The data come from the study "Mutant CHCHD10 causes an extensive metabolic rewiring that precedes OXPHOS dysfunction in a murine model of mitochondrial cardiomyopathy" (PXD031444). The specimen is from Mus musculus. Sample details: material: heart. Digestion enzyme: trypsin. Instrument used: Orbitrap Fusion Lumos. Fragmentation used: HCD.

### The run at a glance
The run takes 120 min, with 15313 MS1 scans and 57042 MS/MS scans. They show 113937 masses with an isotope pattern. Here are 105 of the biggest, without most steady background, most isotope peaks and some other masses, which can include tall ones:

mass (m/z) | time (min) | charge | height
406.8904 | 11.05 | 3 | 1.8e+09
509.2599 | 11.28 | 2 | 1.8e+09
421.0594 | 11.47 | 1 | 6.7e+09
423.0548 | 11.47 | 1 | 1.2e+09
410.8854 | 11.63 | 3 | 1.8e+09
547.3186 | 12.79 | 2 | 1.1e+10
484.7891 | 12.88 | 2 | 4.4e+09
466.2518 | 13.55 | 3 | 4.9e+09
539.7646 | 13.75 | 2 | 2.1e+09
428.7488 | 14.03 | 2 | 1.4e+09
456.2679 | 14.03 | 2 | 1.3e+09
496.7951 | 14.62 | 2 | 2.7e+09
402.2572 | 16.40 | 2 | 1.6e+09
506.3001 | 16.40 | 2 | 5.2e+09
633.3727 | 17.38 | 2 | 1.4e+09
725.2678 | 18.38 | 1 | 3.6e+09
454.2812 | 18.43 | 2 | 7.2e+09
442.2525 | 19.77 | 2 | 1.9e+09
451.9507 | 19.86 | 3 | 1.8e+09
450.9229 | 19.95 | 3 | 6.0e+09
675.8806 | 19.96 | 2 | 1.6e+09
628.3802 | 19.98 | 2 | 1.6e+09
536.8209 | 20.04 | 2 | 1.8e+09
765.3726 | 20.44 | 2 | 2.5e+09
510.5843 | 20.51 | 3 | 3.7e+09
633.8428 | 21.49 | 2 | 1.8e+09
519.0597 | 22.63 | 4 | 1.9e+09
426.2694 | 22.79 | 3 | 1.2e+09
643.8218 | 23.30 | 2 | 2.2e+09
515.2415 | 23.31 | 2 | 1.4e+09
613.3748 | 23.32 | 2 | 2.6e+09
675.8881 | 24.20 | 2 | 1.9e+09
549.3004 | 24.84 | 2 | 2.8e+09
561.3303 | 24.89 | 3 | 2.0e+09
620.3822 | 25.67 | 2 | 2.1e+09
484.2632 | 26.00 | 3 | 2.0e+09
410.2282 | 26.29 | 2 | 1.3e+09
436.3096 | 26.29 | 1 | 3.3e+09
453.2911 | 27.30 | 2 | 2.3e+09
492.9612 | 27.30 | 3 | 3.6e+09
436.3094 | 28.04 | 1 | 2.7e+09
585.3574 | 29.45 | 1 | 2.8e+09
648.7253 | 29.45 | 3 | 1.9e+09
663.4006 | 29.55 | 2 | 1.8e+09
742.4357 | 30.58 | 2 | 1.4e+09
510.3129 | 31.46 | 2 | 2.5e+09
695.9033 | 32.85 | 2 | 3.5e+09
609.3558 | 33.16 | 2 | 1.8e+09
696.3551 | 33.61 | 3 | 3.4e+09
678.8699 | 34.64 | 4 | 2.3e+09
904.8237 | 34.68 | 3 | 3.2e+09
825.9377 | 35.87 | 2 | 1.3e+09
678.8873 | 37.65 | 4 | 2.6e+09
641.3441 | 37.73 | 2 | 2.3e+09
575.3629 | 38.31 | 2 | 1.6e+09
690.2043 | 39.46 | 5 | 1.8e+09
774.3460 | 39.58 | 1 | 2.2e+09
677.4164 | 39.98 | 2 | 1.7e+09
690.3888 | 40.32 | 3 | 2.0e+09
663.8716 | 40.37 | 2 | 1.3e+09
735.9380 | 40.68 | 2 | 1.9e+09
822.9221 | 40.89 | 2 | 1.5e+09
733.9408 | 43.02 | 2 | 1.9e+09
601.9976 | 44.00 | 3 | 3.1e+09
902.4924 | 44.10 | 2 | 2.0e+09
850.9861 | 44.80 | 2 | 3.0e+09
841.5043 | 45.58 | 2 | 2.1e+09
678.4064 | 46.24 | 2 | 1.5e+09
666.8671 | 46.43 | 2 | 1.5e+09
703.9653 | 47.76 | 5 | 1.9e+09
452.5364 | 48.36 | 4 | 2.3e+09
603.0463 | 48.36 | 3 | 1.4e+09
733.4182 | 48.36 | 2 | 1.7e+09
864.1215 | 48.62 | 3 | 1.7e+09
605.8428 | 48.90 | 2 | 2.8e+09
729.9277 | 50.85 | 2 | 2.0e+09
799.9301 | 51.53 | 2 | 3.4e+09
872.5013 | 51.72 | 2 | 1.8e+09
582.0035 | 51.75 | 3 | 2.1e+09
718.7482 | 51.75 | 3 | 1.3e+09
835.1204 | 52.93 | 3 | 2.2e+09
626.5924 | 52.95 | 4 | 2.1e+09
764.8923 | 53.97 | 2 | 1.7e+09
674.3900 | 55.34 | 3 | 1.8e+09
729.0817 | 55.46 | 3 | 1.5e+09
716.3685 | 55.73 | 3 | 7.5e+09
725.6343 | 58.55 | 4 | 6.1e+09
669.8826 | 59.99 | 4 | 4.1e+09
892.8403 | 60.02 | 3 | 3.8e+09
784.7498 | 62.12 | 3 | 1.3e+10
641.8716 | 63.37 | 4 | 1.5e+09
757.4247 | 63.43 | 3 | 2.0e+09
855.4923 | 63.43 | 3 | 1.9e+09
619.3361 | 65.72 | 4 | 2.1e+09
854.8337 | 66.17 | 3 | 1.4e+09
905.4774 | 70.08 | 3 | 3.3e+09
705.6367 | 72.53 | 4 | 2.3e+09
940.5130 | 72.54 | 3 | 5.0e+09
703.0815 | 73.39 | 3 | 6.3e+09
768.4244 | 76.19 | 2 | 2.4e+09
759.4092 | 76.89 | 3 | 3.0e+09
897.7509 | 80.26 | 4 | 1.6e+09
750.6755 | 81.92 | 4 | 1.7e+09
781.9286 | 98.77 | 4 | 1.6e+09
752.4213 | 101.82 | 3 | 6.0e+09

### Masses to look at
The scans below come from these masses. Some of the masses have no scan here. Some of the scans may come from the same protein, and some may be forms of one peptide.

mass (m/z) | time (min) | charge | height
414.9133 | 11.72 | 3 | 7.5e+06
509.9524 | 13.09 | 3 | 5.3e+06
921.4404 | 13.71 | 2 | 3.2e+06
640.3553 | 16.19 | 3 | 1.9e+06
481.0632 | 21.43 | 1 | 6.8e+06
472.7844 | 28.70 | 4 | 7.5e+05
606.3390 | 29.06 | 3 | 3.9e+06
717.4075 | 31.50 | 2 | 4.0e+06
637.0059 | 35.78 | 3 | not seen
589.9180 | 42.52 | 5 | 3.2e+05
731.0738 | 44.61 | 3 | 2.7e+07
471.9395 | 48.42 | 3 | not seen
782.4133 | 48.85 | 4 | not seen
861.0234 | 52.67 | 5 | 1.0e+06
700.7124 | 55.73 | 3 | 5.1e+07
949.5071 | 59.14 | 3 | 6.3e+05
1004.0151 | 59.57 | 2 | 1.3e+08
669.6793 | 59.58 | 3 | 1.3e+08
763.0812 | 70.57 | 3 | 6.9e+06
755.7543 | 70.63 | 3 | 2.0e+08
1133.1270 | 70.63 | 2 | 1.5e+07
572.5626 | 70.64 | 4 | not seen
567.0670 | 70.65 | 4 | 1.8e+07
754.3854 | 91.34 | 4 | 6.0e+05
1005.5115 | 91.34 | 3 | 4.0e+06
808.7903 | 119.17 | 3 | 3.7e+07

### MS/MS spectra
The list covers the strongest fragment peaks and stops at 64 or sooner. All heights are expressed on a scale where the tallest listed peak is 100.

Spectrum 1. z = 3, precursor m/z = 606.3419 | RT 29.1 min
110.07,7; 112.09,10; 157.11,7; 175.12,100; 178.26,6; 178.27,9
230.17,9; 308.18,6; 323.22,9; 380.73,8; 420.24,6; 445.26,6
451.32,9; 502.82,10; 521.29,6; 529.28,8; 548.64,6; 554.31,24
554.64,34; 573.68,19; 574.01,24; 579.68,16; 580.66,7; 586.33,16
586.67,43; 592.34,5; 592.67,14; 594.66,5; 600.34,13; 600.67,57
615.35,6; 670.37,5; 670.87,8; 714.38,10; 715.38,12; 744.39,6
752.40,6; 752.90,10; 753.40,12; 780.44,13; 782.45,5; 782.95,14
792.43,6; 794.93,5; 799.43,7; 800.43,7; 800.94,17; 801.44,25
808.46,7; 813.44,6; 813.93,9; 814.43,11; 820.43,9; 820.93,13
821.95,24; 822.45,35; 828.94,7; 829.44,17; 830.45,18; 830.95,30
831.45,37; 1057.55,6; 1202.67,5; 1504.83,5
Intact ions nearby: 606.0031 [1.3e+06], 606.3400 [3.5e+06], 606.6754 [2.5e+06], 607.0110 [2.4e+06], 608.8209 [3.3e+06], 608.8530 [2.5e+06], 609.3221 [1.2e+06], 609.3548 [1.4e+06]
Best candidate: (+304.21)-AIRDEAIEHFRR
Estimated confidence: 99%
Fragment annotation: imm(H) 110.07, imm(R-NH3) 112.09, y1-H2O 157.11, y1 175.12, y4++ 308.18, b3++ 323.22, b4++ 380.73, y6-H2O++ 420.24, b5++ 445.26, y8++ 529.28, precursor-H2O+++ 600.34, precursor-NH3+++ 600.67, y4 615.35, b9++ 670.37, b9++ M+1 670.87, y5 744.39, b11-NH3++ 813.44, b11-NH3++ M+1 813.93, b11-NH3++ M+2 814.43, b11++ 821.95, b11++ M+1 822.45, y8 1057.55, b8 1202.67

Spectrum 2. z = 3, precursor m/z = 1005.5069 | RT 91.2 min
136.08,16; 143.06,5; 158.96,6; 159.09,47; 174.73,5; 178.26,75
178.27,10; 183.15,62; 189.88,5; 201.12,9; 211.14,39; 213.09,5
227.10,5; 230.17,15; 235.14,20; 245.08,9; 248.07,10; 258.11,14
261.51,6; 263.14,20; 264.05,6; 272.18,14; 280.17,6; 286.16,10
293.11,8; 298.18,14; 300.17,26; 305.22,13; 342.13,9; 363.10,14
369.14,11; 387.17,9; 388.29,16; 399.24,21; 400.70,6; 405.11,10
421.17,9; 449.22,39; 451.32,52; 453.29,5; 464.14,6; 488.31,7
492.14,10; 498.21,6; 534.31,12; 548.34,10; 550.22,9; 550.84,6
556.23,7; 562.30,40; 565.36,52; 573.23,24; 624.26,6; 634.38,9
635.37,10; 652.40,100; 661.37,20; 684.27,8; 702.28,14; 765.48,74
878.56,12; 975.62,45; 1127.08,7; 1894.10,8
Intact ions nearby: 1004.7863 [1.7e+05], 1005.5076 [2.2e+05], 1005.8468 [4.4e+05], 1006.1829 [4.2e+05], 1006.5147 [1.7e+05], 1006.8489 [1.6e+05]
Best candidate: YVWLVYEQEQPLSC(+57.02)DEPILSNK(+304.21)
Estimated confidence: 90%
Fragment annotation: imm(Y) 136.08, imm(W) 159.09, internal PL-CO 183.15, internal LS 201.12, internal PL 211.14, internal EP 227.10, a2 235.14, internal DE 245.08, internal SC(+57.02) 248.07, internal EQ 258.11, b2 263.14, internal WL-CO 272.18, internal PLS-H2O 280.17, internal VW 286.16, internal YE 293.11, internal PLS 298.18, internal WL 300.17, intact tag 305.22, internal DEP 342.13, internal SC(+57.02)D 363.10, internal VWL 399.24, internal C(+57.02)DE 405.11, internal YEQ 421.17, b3 449.22, y1 451.32, y6++ 488.31, internal SC(+57.02)DE 492.14, a4 534.31, y2-NH3 548.34, internal YEQE 550.22, b4 562.30, y2 565.36, internal PLSC(+57.02)D 573.23, y3-H2O 634.38, y3-NH3 635.37, y3 652.40, b5 661.37, internal PLSC(+57.02)DE 702.28, y4 765.48, y5 878.56, y6 975.62

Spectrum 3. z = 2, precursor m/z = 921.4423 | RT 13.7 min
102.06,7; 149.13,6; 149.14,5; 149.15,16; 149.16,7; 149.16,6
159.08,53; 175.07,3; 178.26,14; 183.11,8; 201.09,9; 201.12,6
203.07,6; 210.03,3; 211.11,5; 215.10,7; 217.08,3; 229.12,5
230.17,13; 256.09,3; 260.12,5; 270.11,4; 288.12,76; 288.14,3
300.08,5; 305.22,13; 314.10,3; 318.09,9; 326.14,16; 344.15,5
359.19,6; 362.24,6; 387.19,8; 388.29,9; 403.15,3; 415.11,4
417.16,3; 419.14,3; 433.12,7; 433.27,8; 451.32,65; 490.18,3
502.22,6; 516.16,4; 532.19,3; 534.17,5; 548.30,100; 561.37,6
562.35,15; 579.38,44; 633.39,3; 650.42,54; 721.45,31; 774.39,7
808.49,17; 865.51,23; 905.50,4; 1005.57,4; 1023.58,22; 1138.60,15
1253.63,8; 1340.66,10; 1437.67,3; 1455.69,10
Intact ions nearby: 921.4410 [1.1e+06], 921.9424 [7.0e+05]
Best candidate: SAEVDSDDTGGSAAQK(+304.21)
Estimated confidence: 99%
Fragment annotation: imm(E) 102.06, b2 159.08, internal DS-CO 175.07, internal AE 201.09, internal EV-CO 201.12, internal DS 203.07, internal EV-H2O 211.11, internal VD 215.10, internal DT 217.08, internal EV 229.12, a3 260.12, b3-H2O 270.11, b3 288.12, internal DSD-H2O 300.08, intact tag 305.22, internal DSD 318.09, internal EVD-H2O 326.14, internal EVD 344.15, a4 359.19, b4 387.19, internal VDSD 417.16, internal SDDT 419.14, internal DSDD 433.12, y1 451.32, b5 502.22, y2-H2O 561.37, y2-NH3 562.35, y2 579.38, y3-NH3 633.39, y3 650.42, y4 721.45, y5 808.49, y6 865.51, y7-NH3 905.50, y8-H2O 1005.57, y8 1023.58, y9 1138.60, y10 1253.63, y11 1340.66, y12-H2O 1437.67, y12 1455.69

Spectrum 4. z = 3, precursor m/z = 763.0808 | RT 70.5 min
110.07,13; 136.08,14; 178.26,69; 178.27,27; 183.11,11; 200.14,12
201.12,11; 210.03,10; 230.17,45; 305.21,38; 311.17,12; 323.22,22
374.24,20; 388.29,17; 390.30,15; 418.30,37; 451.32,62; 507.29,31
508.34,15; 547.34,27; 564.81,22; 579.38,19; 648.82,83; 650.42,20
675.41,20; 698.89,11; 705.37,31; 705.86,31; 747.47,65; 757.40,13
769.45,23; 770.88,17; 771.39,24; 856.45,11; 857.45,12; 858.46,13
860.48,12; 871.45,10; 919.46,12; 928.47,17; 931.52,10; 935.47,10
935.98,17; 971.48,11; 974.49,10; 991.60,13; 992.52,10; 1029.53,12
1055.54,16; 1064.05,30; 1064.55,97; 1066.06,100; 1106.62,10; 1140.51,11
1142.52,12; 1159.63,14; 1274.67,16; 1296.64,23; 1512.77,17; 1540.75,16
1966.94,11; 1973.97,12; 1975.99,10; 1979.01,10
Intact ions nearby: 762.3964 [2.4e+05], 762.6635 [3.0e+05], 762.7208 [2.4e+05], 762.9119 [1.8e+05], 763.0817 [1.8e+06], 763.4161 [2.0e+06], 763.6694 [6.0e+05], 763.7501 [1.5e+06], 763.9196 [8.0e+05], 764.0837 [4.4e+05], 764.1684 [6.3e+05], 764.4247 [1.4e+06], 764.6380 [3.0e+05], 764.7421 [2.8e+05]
Best candidate: (+304.21)-LEQGQAIDDLMPAQK(+304.21) + a sodium ion in place of a proton (+21.982 Da) (site open)
Estimated confidence: 90%
Fragment annotation: intact tag 305.21, y4++ 374.24, a1 390.30, b1 418.30, y1 451.32, b2 547.34, y7++ 564.81, y2 579.38, y3 650.42, b3 675.41, y10-NH3++ 705.86, y4 747.47, precursor-NH3+++ 757.40, b5 860.48, b6 931.52, y14++ 935.47, y14++ M+1 935.98, y6 991.60, b8 1159.63, b9 1296.64, a11 1512.77, b11 1540.75

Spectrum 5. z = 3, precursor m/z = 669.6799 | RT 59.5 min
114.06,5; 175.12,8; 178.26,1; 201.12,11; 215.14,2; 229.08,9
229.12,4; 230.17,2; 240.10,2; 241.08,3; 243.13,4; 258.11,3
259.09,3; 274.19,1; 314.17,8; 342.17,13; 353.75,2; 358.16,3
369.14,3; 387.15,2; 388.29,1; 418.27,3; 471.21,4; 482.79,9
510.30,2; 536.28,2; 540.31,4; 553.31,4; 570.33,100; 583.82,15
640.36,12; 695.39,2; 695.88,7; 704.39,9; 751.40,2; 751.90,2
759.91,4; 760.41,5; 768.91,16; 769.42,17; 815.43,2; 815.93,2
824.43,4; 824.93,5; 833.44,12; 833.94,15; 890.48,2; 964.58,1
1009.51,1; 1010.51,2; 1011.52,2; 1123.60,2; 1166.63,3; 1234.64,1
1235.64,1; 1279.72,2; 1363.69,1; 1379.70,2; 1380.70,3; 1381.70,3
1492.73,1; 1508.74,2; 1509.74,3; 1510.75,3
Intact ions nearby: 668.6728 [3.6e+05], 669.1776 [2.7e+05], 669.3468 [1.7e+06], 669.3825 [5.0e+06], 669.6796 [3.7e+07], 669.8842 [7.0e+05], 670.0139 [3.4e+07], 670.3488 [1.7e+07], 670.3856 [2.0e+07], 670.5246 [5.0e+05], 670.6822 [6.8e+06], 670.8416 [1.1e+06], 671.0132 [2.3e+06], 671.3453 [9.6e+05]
Best candidate: (+42.01)-ADLEEQLSDEEK(+304.21)VR
Estimated confidence: 99%
Fragment annotation: b1 114.06, y1 175.12, internal LS 201.12, internal LE-CO 215.14, b2 229.08, internal DL 229.12, internal EQ-H2O 240.10, internal EE-H2O 241.08, internal LE 243.13, internal EQ 258.11, internal EE 259.09, y2 274.19, a3 314.17, b3 342.17, y3++ 353.75, internal DLE 358.16, internal EEQ-H2O 369.14, internal EEQ 387.15, y4++ 418.27, b4 471.21, y5++ 482.79, y6++ 540.31, y7++ 583.82, y8++ 640.36, y9-H2O++ 695.39, y9-NH3++ 695.88, y9++ 704.39, y10-H2O++ 759.91, y10-H2O++ M+1 760.41, y10++ 768.91, y10++ M+1 769.42, y11-H2O++ 824.43, y11-H2O++ M+1 824.93, y11++ 833.44, y11++ M+1 833.94, y5 964.58, y7 1166.63, y8 1279.72

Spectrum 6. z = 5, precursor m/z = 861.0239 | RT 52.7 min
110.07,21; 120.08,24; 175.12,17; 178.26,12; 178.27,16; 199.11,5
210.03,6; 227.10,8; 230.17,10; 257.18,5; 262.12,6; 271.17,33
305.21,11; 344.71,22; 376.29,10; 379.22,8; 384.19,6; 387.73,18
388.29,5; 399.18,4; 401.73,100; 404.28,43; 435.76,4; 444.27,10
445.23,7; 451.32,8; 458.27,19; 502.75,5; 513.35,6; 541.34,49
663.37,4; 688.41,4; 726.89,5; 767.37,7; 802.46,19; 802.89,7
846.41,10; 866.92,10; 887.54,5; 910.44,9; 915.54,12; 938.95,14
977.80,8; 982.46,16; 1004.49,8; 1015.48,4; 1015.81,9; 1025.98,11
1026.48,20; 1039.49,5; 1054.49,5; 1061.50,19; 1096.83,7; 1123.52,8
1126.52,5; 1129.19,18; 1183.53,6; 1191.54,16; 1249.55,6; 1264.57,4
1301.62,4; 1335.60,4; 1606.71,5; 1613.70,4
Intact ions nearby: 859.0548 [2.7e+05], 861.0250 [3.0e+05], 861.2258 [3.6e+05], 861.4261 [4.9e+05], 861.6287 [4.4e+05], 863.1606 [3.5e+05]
Best candidate: (+304.21)-VHFNLPEDDK(+304.21)DMEASSGSGAANTSQTRPNSFPER as its M+1 isotope
Estimated confidence: 99%
Fragment annotation: imm(H) 110.07, imm(F) 120.08, y1 175.12, internal PE-CO 199.11, internal PE 227.10, internal FN 262.12, b2++ 271.17, intact tag 305.21, b3++ 344.71, a1 376.29, y3-NH3 384.19, internal HFN 399.18, b4++ 401.73, b1 404.28, b5++ 458.27, a2 513.35, b2 541.34, internal DDK(+304.21) 663.37, b3 688.41, y13++ 767.37, b4 802.46, y14++ 802.89, y7 846.41, y16++ 866.92, a5 887.54, y17++ 910.44, b5 915.54, y18++ 938.95, y19++ 982.46, internal PEDDK(+304.21)D 1004.49, y26+++ 1015.48, y26+++ M+1 1015.81, y20++ 1025.98, y20++ M+1 1026.48, y21++ 1061.50, y28+++ 1096.83, y29+++ 1129.19, y23++ 1191.54, y11-NH3 1301.62

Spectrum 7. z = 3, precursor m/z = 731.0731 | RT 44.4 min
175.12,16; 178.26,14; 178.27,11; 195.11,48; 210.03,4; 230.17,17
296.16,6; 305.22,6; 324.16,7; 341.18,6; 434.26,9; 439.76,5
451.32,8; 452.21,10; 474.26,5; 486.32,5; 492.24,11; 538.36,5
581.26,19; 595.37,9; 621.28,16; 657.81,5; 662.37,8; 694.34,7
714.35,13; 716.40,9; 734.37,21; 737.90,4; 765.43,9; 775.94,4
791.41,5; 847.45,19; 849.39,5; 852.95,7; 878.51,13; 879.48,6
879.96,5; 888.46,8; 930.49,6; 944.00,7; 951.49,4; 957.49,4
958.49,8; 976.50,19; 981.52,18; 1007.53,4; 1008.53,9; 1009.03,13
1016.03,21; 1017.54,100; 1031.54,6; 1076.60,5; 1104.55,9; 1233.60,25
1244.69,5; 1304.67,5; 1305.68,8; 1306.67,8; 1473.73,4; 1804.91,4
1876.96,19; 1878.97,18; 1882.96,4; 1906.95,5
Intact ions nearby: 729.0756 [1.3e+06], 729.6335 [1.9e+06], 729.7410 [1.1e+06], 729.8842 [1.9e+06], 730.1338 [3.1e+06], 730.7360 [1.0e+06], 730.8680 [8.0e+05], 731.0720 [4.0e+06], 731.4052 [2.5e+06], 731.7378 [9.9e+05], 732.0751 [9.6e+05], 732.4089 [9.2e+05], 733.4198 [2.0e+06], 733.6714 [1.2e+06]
Best candidate: (+304.21)-EVEERPAPTPWGSK(+304.21)
Estimated confidence: 90%
Fragment annotation: intact tag 305.22, b1 434.26, y5++ 439.76, y1 451.32, b5++ 474.26, y2 538.36, y3 595.37, b3 662.37, y11++ 765.43, b4 791.41, y5 878.51, y13++ 879.48, b5-NH3 930.49, y7 1076.60, y9 1244.69

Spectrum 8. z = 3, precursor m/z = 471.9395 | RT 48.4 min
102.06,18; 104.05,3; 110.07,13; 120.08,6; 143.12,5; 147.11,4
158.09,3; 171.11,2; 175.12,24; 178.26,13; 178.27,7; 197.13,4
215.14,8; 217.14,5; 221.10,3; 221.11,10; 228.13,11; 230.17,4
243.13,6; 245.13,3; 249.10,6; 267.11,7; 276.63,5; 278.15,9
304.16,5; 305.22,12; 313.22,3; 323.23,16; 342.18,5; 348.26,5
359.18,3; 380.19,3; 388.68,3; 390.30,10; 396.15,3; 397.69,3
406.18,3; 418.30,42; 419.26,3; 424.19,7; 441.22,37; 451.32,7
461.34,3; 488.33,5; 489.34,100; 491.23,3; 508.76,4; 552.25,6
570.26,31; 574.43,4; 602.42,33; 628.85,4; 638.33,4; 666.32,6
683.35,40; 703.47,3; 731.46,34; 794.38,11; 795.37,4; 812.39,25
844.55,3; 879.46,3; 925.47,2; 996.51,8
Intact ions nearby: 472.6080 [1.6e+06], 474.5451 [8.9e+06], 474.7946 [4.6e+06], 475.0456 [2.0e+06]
Best candidate: (+304.21)-LALELEHER
Estimated confidence: 99%
Fragment annotation: imm(E) 102.06, imm(H) 110.07, y1-NH3 158.09, y1 175.12, internal LE-CO 215.14, y3++ 221.11, internal LE 243.13, internal EH-H2O 249.10, internal EH 267.11, y4-H2O++ 276.63, y2 304.16, intact tag 305.22, y5++ 342.18, internal LEH 380.19, a1 390.30, internal EHE 396.15, y6-H2O++ 397.69, b1 418.30, y3-NH3 424.19, y3 441.22, a2 461.34, b2 489.34, y4-H2O 552.25, y4 570.26, a3 574.43, b3 602.42, y5-NH3 666.32, y5 683.35, a4 703.47, b4 731.46, y6-H2O 794.38, y6 812.39, b5 844.55, y7 925.47, y8 996.51

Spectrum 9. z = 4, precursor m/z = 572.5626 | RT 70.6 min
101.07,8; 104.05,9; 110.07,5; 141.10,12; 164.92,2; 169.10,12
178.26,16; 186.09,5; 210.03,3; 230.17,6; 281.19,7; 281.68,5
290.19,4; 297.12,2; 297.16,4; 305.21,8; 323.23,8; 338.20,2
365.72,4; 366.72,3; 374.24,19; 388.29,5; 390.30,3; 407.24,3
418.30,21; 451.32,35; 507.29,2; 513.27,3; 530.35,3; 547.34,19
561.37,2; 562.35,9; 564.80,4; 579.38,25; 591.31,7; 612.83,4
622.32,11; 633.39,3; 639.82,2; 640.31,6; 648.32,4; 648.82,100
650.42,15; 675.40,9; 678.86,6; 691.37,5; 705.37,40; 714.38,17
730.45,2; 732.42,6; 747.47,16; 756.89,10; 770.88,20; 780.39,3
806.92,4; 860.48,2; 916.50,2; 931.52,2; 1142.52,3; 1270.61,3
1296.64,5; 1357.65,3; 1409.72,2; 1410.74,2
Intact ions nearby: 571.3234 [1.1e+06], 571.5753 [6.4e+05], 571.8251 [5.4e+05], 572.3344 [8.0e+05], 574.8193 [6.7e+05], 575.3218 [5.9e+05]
The same neutral mass as scan 4, at another charge and at about the same time. A modification may sit on another residue here, which would move the fragments between the two sites. Shared peaks include scan 4's b5, b6, b9, y1, y2, y3, y4 and y4++.
Best candidate: (+304.21)-LEQGQAIDDLMPAQK(+304.21) with a sodium ion in place of a proton (+21.982 Da) (unlocalised)
Estimated confidence: 90%
Fragment annotation: imm(Q) 101.07, imm(M) 104.05, internal PA-CO 141.10, internal PA 169.10, internal QG 186.09, y2-NH3++ 281.68, y2++ 290.19, internal PAQ 297.16, intact tag 305.21, y4-NH3++ 365.72, y4++ 374.24, a1 390.30, b1 418.30, y1 451.32, b2 547.34, y2-H2O 561.37, y2-NH3 562.35, y2 579.38, y8++ 622.32, y3-NH3 633.39, y3 650.42, b3 675.40, y9++ 678.86, y10++ 714.38, y4-NH3 730.45, b4 732.42, y4 747.47, y12++ 806.92, b5 860.48, b6 931.52, b9 1296.64, b10 1409.72, y10-NH3 1410.74

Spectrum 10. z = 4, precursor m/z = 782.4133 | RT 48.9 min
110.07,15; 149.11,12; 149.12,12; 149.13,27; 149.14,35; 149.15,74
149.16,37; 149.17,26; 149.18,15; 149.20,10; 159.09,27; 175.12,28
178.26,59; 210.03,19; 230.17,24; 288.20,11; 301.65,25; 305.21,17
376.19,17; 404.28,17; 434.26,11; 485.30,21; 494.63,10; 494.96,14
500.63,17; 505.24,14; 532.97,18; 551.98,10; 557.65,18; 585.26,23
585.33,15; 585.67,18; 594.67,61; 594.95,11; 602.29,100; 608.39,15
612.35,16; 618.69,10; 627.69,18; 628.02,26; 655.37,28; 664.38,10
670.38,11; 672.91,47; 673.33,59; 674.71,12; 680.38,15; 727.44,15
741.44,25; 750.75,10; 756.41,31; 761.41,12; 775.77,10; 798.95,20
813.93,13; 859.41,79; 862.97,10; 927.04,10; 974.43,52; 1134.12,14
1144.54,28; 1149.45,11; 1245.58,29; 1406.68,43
Best candidate: (+304.21)-VHELK(+304.21)EHN(+0.98)GQVTGIDWAPESNR as its M+1 isotope
Estimated confidence: 90%
Fragment annotation: imm(H) 110.07, imm(W) 159.09, y1 175.12, y5++ 301.65, intact tag 305.21, y3 376.19, b1 404.28, b7+++ 494.63, b7+++ M+1 494.96, y4 505.24, b8+++ 532.97, b9+++ 551.98, y5-NH3 585.26, b10+++ 594.67, y5 602.29, b5++ 608.39, b11+++ 627.69, b11+++ M+1 628.02, b3 670.38, b6++ 672.91, y6 673.33, b13+++ 680.38, b7++ 741.44, b15+++ 756.41, b8++ 798.95, y7 859.41, y8 974.43, b15++ 1134.12, y10 1144.54, y11 1245.58

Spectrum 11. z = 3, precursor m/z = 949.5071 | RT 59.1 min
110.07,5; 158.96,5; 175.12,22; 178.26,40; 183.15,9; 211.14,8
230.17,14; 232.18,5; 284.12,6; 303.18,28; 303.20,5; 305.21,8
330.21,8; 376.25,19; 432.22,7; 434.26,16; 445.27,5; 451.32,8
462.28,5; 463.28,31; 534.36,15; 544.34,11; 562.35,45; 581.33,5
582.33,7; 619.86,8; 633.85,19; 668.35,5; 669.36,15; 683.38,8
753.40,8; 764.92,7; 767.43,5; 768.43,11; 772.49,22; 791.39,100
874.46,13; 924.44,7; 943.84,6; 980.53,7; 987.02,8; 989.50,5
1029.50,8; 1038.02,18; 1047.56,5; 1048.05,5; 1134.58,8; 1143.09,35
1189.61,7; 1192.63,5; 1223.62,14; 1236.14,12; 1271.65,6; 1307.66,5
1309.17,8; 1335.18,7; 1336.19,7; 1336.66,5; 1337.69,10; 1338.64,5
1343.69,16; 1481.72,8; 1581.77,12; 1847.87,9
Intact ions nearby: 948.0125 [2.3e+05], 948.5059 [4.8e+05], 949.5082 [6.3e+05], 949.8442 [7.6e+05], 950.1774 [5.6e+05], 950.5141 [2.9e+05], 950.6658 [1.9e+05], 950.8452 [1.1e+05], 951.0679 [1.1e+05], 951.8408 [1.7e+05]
Best candidate: (+304.21)-ASVPIPIPADSRDNELNHAIEQR
Estimated confidence: 99%
Fragment annotation: imm(H) 110.07, y1 175.12, internal PI-CO 183.15, internal PI 211.14, internal PAD 284.12, y2 303.18, intact tag 305.21, b1 376.25, y3 432.22, b2-H2O 445.27, b2 463.28, a3 534.36, b3-H2O 544.34, b3 562.35, y6 753.40, b5 772.49, y13++ 791.39, y16-NH3++ 924.44, precursor-NH3+++ 943.84, y8 980.53, y18-NH3++ 1029.50, y18++ 1038.02, b17++ 1047.56, y20-NH3++ 1134.58, y20++ 1143.09, y21++ 1192.63, y10 1223.62, y22++ 1236.14, y11 1338.64, y13 1581.77, y16-NH3 1847.87

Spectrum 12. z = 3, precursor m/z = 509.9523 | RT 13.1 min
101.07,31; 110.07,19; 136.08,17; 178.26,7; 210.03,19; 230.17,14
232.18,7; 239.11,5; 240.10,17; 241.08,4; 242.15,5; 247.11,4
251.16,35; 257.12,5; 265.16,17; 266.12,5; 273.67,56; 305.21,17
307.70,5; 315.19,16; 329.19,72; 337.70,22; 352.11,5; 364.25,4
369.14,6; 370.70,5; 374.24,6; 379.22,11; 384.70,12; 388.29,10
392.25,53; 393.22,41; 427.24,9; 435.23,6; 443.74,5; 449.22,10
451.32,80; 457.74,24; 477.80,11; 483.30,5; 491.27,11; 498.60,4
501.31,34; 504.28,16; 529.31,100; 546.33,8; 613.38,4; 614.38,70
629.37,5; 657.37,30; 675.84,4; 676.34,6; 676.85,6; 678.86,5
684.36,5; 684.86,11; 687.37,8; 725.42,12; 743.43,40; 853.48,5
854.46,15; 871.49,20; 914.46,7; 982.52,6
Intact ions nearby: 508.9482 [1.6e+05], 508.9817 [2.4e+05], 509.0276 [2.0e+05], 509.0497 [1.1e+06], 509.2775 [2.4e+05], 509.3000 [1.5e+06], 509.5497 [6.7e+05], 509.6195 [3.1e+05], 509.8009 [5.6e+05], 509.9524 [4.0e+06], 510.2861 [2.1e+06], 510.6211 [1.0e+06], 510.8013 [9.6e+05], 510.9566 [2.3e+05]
Best candidate: (+304.21)-SHQQEYK(+304.21)
Estimated confidence: 99%
Fragment annotation: imm(Q) 101.07, imm(H) 110.07, imm(Y) 136.08, internal QQ 257.12, b2++ 265.16, internal HQ 266.12, intact tag 305.21, y2++ 307.70, b3++ 329.19, a1 364.25, b4-NH3++ 384.70, b1 392.25, b4++ 393.22, y4-H2O++ 427.24, b5-NH3++ 449.22, y1 451.32, b5++ 457.74, y5-H2O++ 491.27, a2 501.31, precursor-NH3+++ 504.28, b2 529.31, y2 614.38, a3 629.37, b3 657.37, y3-H2O 725.42, y3 743.43, y4-H2O 853.48, y4-NH3 854.46, y4 871.49, b5 914.46, y5-NH3 982.52

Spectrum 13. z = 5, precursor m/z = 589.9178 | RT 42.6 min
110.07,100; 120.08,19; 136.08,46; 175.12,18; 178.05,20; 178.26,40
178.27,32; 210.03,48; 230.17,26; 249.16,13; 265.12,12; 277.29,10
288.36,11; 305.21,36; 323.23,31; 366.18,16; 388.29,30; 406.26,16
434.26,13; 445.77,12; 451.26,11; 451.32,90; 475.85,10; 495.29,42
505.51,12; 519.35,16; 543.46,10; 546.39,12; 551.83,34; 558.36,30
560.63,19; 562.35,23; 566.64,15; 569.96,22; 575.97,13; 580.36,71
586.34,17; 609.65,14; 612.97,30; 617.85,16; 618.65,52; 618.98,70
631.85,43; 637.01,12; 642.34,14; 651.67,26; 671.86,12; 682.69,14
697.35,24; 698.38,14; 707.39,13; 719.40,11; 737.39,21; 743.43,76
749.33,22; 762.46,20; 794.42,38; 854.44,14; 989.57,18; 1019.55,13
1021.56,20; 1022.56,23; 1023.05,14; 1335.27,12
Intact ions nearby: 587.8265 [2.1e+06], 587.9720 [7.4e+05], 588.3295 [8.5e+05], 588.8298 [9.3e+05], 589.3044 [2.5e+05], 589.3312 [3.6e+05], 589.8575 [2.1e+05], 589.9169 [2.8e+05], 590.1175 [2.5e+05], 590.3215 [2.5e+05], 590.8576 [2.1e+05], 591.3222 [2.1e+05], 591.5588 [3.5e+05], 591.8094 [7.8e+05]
Best candidate: (+304.21)-DRTQIAIC(+57.02)PNNHEVHIYEK(+304.21)
Estimated confidence: 99%
Fragment annotation: imm(H) 110.07, imm(Y) 136.08, intact tag 305.21, internal HEV 366.18, b5-NH3++ 451.26, y1 451.32, b6++ 495.29, b7++ 551.83, y2-H2O 562.35, y2 580.36, b13+++ 618.65, b13+++ M+1 618.98, b8++ 631.85, b14+++ 651.67, b9-NH3++ 671.86, b15+++ 697.35, b10++ 737.39, y3 743.43, b11++ 794.42, b12-NH3++ 854.44, b6 989.57

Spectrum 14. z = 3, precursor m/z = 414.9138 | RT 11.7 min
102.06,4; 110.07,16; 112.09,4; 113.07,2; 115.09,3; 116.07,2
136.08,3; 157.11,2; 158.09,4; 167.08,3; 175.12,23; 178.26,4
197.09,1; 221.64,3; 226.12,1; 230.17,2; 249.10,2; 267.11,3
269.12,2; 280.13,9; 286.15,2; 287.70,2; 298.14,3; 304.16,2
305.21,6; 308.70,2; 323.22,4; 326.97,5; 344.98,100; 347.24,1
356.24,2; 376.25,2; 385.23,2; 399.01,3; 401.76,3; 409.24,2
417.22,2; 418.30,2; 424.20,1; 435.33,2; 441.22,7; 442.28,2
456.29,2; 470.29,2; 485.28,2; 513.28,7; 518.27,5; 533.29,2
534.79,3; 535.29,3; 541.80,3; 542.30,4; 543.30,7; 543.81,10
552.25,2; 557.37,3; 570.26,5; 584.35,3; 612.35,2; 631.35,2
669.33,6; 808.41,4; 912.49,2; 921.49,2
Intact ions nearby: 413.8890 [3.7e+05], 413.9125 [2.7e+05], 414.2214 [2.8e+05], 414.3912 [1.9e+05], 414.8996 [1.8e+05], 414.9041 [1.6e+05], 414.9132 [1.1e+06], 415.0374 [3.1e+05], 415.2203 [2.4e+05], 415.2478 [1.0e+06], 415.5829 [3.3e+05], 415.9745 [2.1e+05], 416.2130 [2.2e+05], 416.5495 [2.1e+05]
Best candidate: (+304.21)-LRVEHER
Estimated confidence: 99%
Fragment annotation: imm(E) 102.06, imm(H) 110.07, imm(R-NH3) 112.09, y1-H2O 157.11, y1-NH3 158.09, y1 175.12, y2-H2O 286.15, b2++ 287.70, y2 304.16, intact tag 305.21, b4++ 401.76, precursor-NH3+++ 409.24, b1 418.30, y3-NH3 424.20, y3 441.22, b5++ 470.29, y4-H2O 552.25, b2-NH3 557.37, y4 570.26, y5 669.33, y6-NH3 808.41

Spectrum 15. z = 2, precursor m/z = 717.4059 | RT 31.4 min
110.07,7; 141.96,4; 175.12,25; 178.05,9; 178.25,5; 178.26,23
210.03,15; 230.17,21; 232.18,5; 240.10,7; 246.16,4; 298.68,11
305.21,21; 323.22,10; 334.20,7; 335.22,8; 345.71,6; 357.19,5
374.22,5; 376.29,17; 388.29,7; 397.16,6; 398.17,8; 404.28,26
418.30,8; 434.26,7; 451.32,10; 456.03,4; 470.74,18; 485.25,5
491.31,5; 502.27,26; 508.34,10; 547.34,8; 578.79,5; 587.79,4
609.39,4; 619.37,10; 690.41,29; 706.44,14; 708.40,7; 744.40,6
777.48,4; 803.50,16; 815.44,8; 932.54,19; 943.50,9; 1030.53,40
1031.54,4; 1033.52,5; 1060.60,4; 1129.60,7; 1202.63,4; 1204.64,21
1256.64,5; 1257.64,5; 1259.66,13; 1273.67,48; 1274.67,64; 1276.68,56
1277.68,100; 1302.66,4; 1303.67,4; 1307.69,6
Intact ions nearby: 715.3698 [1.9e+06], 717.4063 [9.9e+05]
Best candidate: (+304.21)-VSQALEQQAR
Estimated confidence: 99%
Fragment annotation: y1 175.12, y2 246.16, intact tag 305.21, y3-NH3 357.19, y3 374.22, a1 376.29, b1 404.28, y4-NH3 485.25, b2 491.31, y4 502.27, b3 619.37, b4 690.41, precursor-H2O++ 708.40, y6 744.40, b5 803.50, y7 815.44, b6 932.54, y8 943.50, y9 1030.53, b7 1060.60

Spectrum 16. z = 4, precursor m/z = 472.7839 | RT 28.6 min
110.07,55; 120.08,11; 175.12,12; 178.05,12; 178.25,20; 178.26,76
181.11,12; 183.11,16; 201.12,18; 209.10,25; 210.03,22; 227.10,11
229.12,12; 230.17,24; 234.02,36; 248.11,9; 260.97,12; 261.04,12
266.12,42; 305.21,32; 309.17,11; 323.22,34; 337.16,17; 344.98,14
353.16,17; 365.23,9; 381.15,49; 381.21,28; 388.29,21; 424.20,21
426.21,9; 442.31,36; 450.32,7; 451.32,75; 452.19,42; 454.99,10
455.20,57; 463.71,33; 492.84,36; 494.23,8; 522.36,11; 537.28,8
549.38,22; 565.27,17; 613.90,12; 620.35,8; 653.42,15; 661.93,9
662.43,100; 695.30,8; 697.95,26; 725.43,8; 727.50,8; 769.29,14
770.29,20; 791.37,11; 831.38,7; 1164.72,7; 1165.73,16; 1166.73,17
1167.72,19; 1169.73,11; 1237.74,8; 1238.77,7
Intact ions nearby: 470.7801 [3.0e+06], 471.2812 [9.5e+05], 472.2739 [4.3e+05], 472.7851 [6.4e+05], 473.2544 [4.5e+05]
Best candidate: LDGAHAPELTK(+304.21)K(+304.21)
Estimated confidence: 99%
Fragment annotation: imm(H) 110.07, a2 201.12, b2 229.12, internal GAH 266.12, intact tag 305.21, internal GAHA 337.16, internal DGAH 381.15, y2++ 442.31, y1 451.32, y3++ 492.84, b5 494.23, a6 537.28, y4++ 549.38, b6 565.27, y5++ 613.90, y6-H2O++ 653.42, y6++ 662.43, y7++ 697.95, b8 791.37

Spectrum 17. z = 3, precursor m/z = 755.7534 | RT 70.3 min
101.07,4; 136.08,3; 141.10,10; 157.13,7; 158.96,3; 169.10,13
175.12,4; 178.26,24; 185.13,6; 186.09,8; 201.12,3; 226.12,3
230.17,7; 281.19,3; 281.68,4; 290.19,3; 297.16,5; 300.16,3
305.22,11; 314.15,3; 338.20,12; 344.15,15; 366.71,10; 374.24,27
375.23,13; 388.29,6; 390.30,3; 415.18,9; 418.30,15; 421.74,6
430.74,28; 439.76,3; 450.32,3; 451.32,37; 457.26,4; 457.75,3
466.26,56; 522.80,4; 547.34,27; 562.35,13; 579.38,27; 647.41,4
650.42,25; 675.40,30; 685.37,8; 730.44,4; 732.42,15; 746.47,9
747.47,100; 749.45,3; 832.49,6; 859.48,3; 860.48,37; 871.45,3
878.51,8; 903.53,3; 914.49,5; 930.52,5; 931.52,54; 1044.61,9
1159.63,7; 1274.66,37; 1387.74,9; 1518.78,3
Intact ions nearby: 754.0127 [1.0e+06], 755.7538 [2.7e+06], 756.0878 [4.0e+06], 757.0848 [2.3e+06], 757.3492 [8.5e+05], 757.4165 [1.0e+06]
Against scan 4, the neutral mass is about 21.98 Da lighter. Shared peaks include that scan's b5, b6, b8, y1, y2, y3, y4 and y4++. Moved by the same mass: that scan's b9 to 1274.66, b11 to 1518.78.
Best candidate: (+304.21)-LEQGQAIDDLMPAQK(+304.21)
Estimated confidence: 99%
Fragment annotation: imm(Q) 101.07, internal PA-CO 141.10, internal AI-CO 157.13, internal PA 169.10, internal AI 185.13, internal QG 186.09, y2-NH3++ 281.68, y2++ 290.19, internal PAQ 297.16, internal AID 300.16, intact tag 305.22, internal QGQ 314.15, internal IDD 344.15, y4++ 374.24, a1 390.30, internal AIDD 415.18, b1 418.30, y5++ 439.76, y1 451.32, b2 547.34, y2-NH3 562.35, y2 579.38, a3 647.41, y3 650.42, b3 675.40, y4-NH3 730.44, b4 732.42, y4 747.47, a5 832.49, b5 860.48, y5 878.51, a6 903.53, b6-NH3 914.49, b6 931.52, b7 1044.61, b8 1159.63, b9 1274.66, b10 1387.74, b11 1518.78

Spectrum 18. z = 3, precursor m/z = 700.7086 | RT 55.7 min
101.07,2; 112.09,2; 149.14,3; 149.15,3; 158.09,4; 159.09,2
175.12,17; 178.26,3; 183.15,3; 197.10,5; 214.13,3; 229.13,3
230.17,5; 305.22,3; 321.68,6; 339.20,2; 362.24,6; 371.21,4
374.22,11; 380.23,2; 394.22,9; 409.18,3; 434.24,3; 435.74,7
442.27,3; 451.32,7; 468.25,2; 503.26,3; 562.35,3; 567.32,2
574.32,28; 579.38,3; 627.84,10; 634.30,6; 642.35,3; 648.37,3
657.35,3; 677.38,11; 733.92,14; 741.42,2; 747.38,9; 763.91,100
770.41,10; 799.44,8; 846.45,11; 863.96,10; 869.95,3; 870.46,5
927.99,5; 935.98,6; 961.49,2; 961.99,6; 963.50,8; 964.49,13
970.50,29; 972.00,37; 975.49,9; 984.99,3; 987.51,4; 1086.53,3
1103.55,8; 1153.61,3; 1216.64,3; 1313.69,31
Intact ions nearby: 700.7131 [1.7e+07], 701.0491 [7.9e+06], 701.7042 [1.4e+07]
Best candidate: (+304.21)-GPDGRPLQEVIMEQAR
Estimated confidence: 90%
Fragment annotation: imm(Q) 101.07, imm(R-NH3) 112.09, y1-NH3 158.09, y1 175.12, internal GR 214.13, y2-NH3 229.13, intact tag 305.22, internal PLQ 339.20, b1 362.24, y3 374.22, b5++ 394.22, b6-NH3++ 434.24, internal PLQE 468.25, y4 503.26, internal PLQEV 567.32, b3 574.32, b9++ 627.84, y5 634.30, y11++ 657.35, b10++ 677.38, b11++ 733.92, y6 747.38, y13++ 763.91, b5-NH3 770.41, b12++ 799.44, y7 846.45, b13++ 863.96, y15++ 869.95, b14++ 927.99, y8 975.49, y9-NH3 1086.53, y9 1103.55, y10 1216.64, y11 1313.69

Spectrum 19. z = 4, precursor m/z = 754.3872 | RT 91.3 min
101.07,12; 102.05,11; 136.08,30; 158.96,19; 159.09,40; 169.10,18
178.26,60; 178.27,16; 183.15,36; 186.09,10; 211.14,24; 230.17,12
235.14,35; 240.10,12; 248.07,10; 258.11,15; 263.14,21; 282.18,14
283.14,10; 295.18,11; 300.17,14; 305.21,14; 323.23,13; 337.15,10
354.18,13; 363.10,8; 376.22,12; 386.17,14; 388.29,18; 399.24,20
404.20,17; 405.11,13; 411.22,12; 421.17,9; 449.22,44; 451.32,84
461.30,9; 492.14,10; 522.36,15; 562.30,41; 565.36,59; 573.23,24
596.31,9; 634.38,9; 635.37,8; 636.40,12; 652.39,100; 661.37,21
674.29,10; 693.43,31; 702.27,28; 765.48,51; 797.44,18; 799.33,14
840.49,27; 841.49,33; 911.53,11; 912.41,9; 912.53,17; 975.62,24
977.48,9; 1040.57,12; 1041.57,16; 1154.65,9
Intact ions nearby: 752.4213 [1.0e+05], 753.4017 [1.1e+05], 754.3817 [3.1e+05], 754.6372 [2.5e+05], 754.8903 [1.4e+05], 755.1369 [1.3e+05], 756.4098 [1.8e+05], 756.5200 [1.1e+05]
The same neutral mass as scan 2, at another charge and at about the same time. The peaks in common include that scan's b3, b4, b5, y1, y2, y3, y4 and y6.
Best candidate: YVWLVYEQEQPLSC(+57.02)DEPILSNK(+304.21)
Estimated confidence: 90%
Fragment annotation: imm(Q) 101.07, imm(E) 102.05, imm(Y) 136.08, imm(W) 159.09, internal PL-CO 183.15, internal PL 211.14, a2 235.14, internal EQ-H2O 240.10, internal SC(+57.02) 248.07, internal EQ 258.11, b2 263.14, internal WL 300.17, intact tag 305.21, internal SC(+57.02)D 363.10, internal LVY 376.22, internal QEQ 386.17, internal VWL 399.24, internal C(+57.02)DE 405.11, internal YEQ 421.17, b3 449.22, y1 451.32, internal SC(+57.02)DE 492.14, b4 562.30, y2 565.36, internal PLSC(+57.02)D 573.23, y3-H2O 634.38, y3-NH3 635.37, y3 652.39, b5 661.37, internal PLSC(+57.02)DE 702.27, y4 765.48, y6 975.62

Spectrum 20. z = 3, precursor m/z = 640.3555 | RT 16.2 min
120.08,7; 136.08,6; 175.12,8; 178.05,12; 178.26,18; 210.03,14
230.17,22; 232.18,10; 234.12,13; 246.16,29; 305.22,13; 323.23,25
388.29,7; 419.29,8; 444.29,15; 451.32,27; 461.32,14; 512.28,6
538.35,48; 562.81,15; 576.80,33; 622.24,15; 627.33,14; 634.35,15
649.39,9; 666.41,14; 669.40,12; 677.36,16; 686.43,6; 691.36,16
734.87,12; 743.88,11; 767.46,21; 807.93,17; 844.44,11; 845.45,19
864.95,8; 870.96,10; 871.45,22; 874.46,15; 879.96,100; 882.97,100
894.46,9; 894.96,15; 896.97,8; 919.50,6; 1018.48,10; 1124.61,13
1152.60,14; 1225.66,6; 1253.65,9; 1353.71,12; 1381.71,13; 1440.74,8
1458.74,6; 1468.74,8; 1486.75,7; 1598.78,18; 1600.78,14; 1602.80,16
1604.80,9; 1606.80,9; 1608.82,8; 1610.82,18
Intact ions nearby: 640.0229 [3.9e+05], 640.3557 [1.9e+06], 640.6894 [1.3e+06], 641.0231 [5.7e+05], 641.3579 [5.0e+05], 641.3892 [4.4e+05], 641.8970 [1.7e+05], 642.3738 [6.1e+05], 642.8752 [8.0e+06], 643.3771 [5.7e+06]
Best candidate: (+304.21)-RPQYSSETQSK(+304.21)
Estimated confidence: 99%
Fragment annotation: imm(Y) 136.08, intact tag 305.22, y1 451.32, b1 461.32, b6++ 512.28, y2 538.35, b7++ 576.80, b8++ 627.33, precursor-H2O+++ 634.35, y3-NH3 649.39, y3 666.41, b3-NH3 669.40, b3 686.43, b9++ 691.36, b10++ 734.87, y4 767.46, b5-NH3 919.50, a7 1124.61, b7 1152.60, a8 1225.66, b8 1253.65, a9 1353.71, b9 1381.71, y10-H2O 1440.74, y10 1458.74, b10 1468.74

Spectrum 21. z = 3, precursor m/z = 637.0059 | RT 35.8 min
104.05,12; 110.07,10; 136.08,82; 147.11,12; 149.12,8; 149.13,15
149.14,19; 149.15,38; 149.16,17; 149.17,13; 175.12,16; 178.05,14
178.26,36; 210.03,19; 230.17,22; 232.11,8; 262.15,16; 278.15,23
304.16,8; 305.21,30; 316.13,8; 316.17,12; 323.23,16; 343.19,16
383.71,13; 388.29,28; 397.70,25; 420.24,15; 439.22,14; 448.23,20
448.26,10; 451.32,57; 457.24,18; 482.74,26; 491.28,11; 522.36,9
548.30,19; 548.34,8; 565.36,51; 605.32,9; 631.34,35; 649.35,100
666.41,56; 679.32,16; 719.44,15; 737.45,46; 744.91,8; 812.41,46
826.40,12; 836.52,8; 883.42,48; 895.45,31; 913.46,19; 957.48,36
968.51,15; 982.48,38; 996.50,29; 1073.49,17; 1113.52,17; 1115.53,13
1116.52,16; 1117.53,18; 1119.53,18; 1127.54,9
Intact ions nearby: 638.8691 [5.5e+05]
Best candidate: (+304.21)-DAGTYTC(+57.02)VATNK(+304.21)
Estimated confidence: 99%
Fragment annotation: imm(Y) 136.08, intact tag 305.21, b1 420.24, y1 451.32, b2 491.28, b3 548.30, y2-NH3 548.34, y2 565.36, b4 649.35, y3 666.41, y4-H2O 719.44, y4 737.45, b5 812.41, y5 836.52, b6-H2O 895.45, b6 913.46, b7 1073.49

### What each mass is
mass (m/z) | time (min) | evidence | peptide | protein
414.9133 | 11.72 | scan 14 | (+304.21)-LRVEHER | Kif5b
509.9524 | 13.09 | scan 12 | (+304.21)-SHQQEYK(+304.21) | Mypn
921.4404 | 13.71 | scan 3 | SAEVDSDDTGGSAAQK(+304.21) | Kif5b
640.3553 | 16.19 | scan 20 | (+304.21)-RPQYSSETQSK(+304.21) | Mypn
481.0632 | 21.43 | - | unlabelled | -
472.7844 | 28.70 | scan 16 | LDGAHAPELTK(+304.21)K(+304.21) | Glrx3
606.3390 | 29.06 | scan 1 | (+304.21)-AIRDEAIEHFRR | Ndufaf1
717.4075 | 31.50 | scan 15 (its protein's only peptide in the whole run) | (+304.21)-VSQALEQQAR | Bst2 (rests on one peptide)
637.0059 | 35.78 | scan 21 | (+304.21)-DAGTYTC(+57.02)VATNK(+304.21) | Mypn
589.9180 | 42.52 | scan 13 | (+304.21)-DRTQIAIC(+57.02)PNNHEVHIYEK(+304.21) | Arpc1b
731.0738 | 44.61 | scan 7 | (+304.21)-EVEERPAPTPWGSK(+304.21) | Arpc1b
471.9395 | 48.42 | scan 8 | (+304.21)-LALELEHER | Golga3
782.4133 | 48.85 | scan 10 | (+304.21)-VHELK(+304.21)EHN(+0.98)GQVTGIDWAPESNR as its M+1 isotope | Arpc1b
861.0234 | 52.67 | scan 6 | (+304.21)-VHFNLPEDDK(+304.21)DMEASSGSGAANTSQTRPNSFPER as its M+1 isotope | Mypn
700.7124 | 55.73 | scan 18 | (+304.21)-GPDGRPLQEVIMEQAR | Ndufaf1
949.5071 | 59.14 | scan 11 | (+304.21)-ASVPIPIPADSRDNELNHAIEQR | Mypn
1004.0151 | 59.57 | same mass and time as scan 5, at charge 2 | (+42.01)-ADLEEQLSDEEK(+304.21)VR | Capza2
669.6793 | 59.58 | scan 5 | (+42.01)-ADLEEQLSDEEK(+304.21)VR | Capza2
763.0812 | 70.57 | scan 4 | (+304.21)-LEQGQAIDDLMPAQK(+304.21) + a sodium ion in place of a proton (+21.982 Da) (site open) | Ckb
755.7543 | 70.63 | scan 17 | (+304.21)-LEQGQAIDDLMPAQK(+304.21) | Ckb
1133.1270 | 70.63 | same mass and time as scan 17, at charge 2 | (+304.21)-LEQGQAIDDLMPAQK(+304.21) | Ckb
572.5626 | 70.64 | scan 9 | (+304.21)-LEQGQAIDDLMPAQK(+304.21), carrying a sodium ion in place of a proton (+21.982 Da) at an undetermined site | Ckb
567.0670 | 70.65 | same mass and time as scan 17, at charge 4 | (+304.21)-LEQGQAIDDLMPAQK(+304.21) | Ckb
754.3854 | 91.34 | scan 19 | YVWLVYEQEQPLSC(+57.02)DEPILSNK(+304.21) | Pebp1
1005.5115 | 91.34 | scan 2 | YVWLVYEQEQPLSC(+57.02)DEPILSNK(+304.21) | Pebp1
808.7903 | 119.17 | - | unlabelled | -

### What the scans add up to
- Scans 1 and 18: 2 peptides of Complex I intermediate-associated protein 30, mitochondrial (Ndufaf1, Q9CWX2). These scans cover residues 86-97 and 108-123 of its 328 residues.
- Scans 3 and 14: 2 peptides of Kinesin-1 heavy chain (Kif5b, Q61768). These scans cover residues 747-753 and 814-829 of its 963 residues.
- Scans 6, 11, 12, 20 and 21: 5 peptides of Myopalladin (Mypn, Q5DTJ9). These scans cover residues 135-145, 207-229, 595-628, 894-900 and 1135-1146 of its 1315 residues.
- Scans 7, 10 and 13: 3 peptides of Actin-related protein 2/3 complex subunit 1B (Arpc1b, Q9WV32). These scans cover residues 19-37, 45-66 and 175-188 of its 372 residues.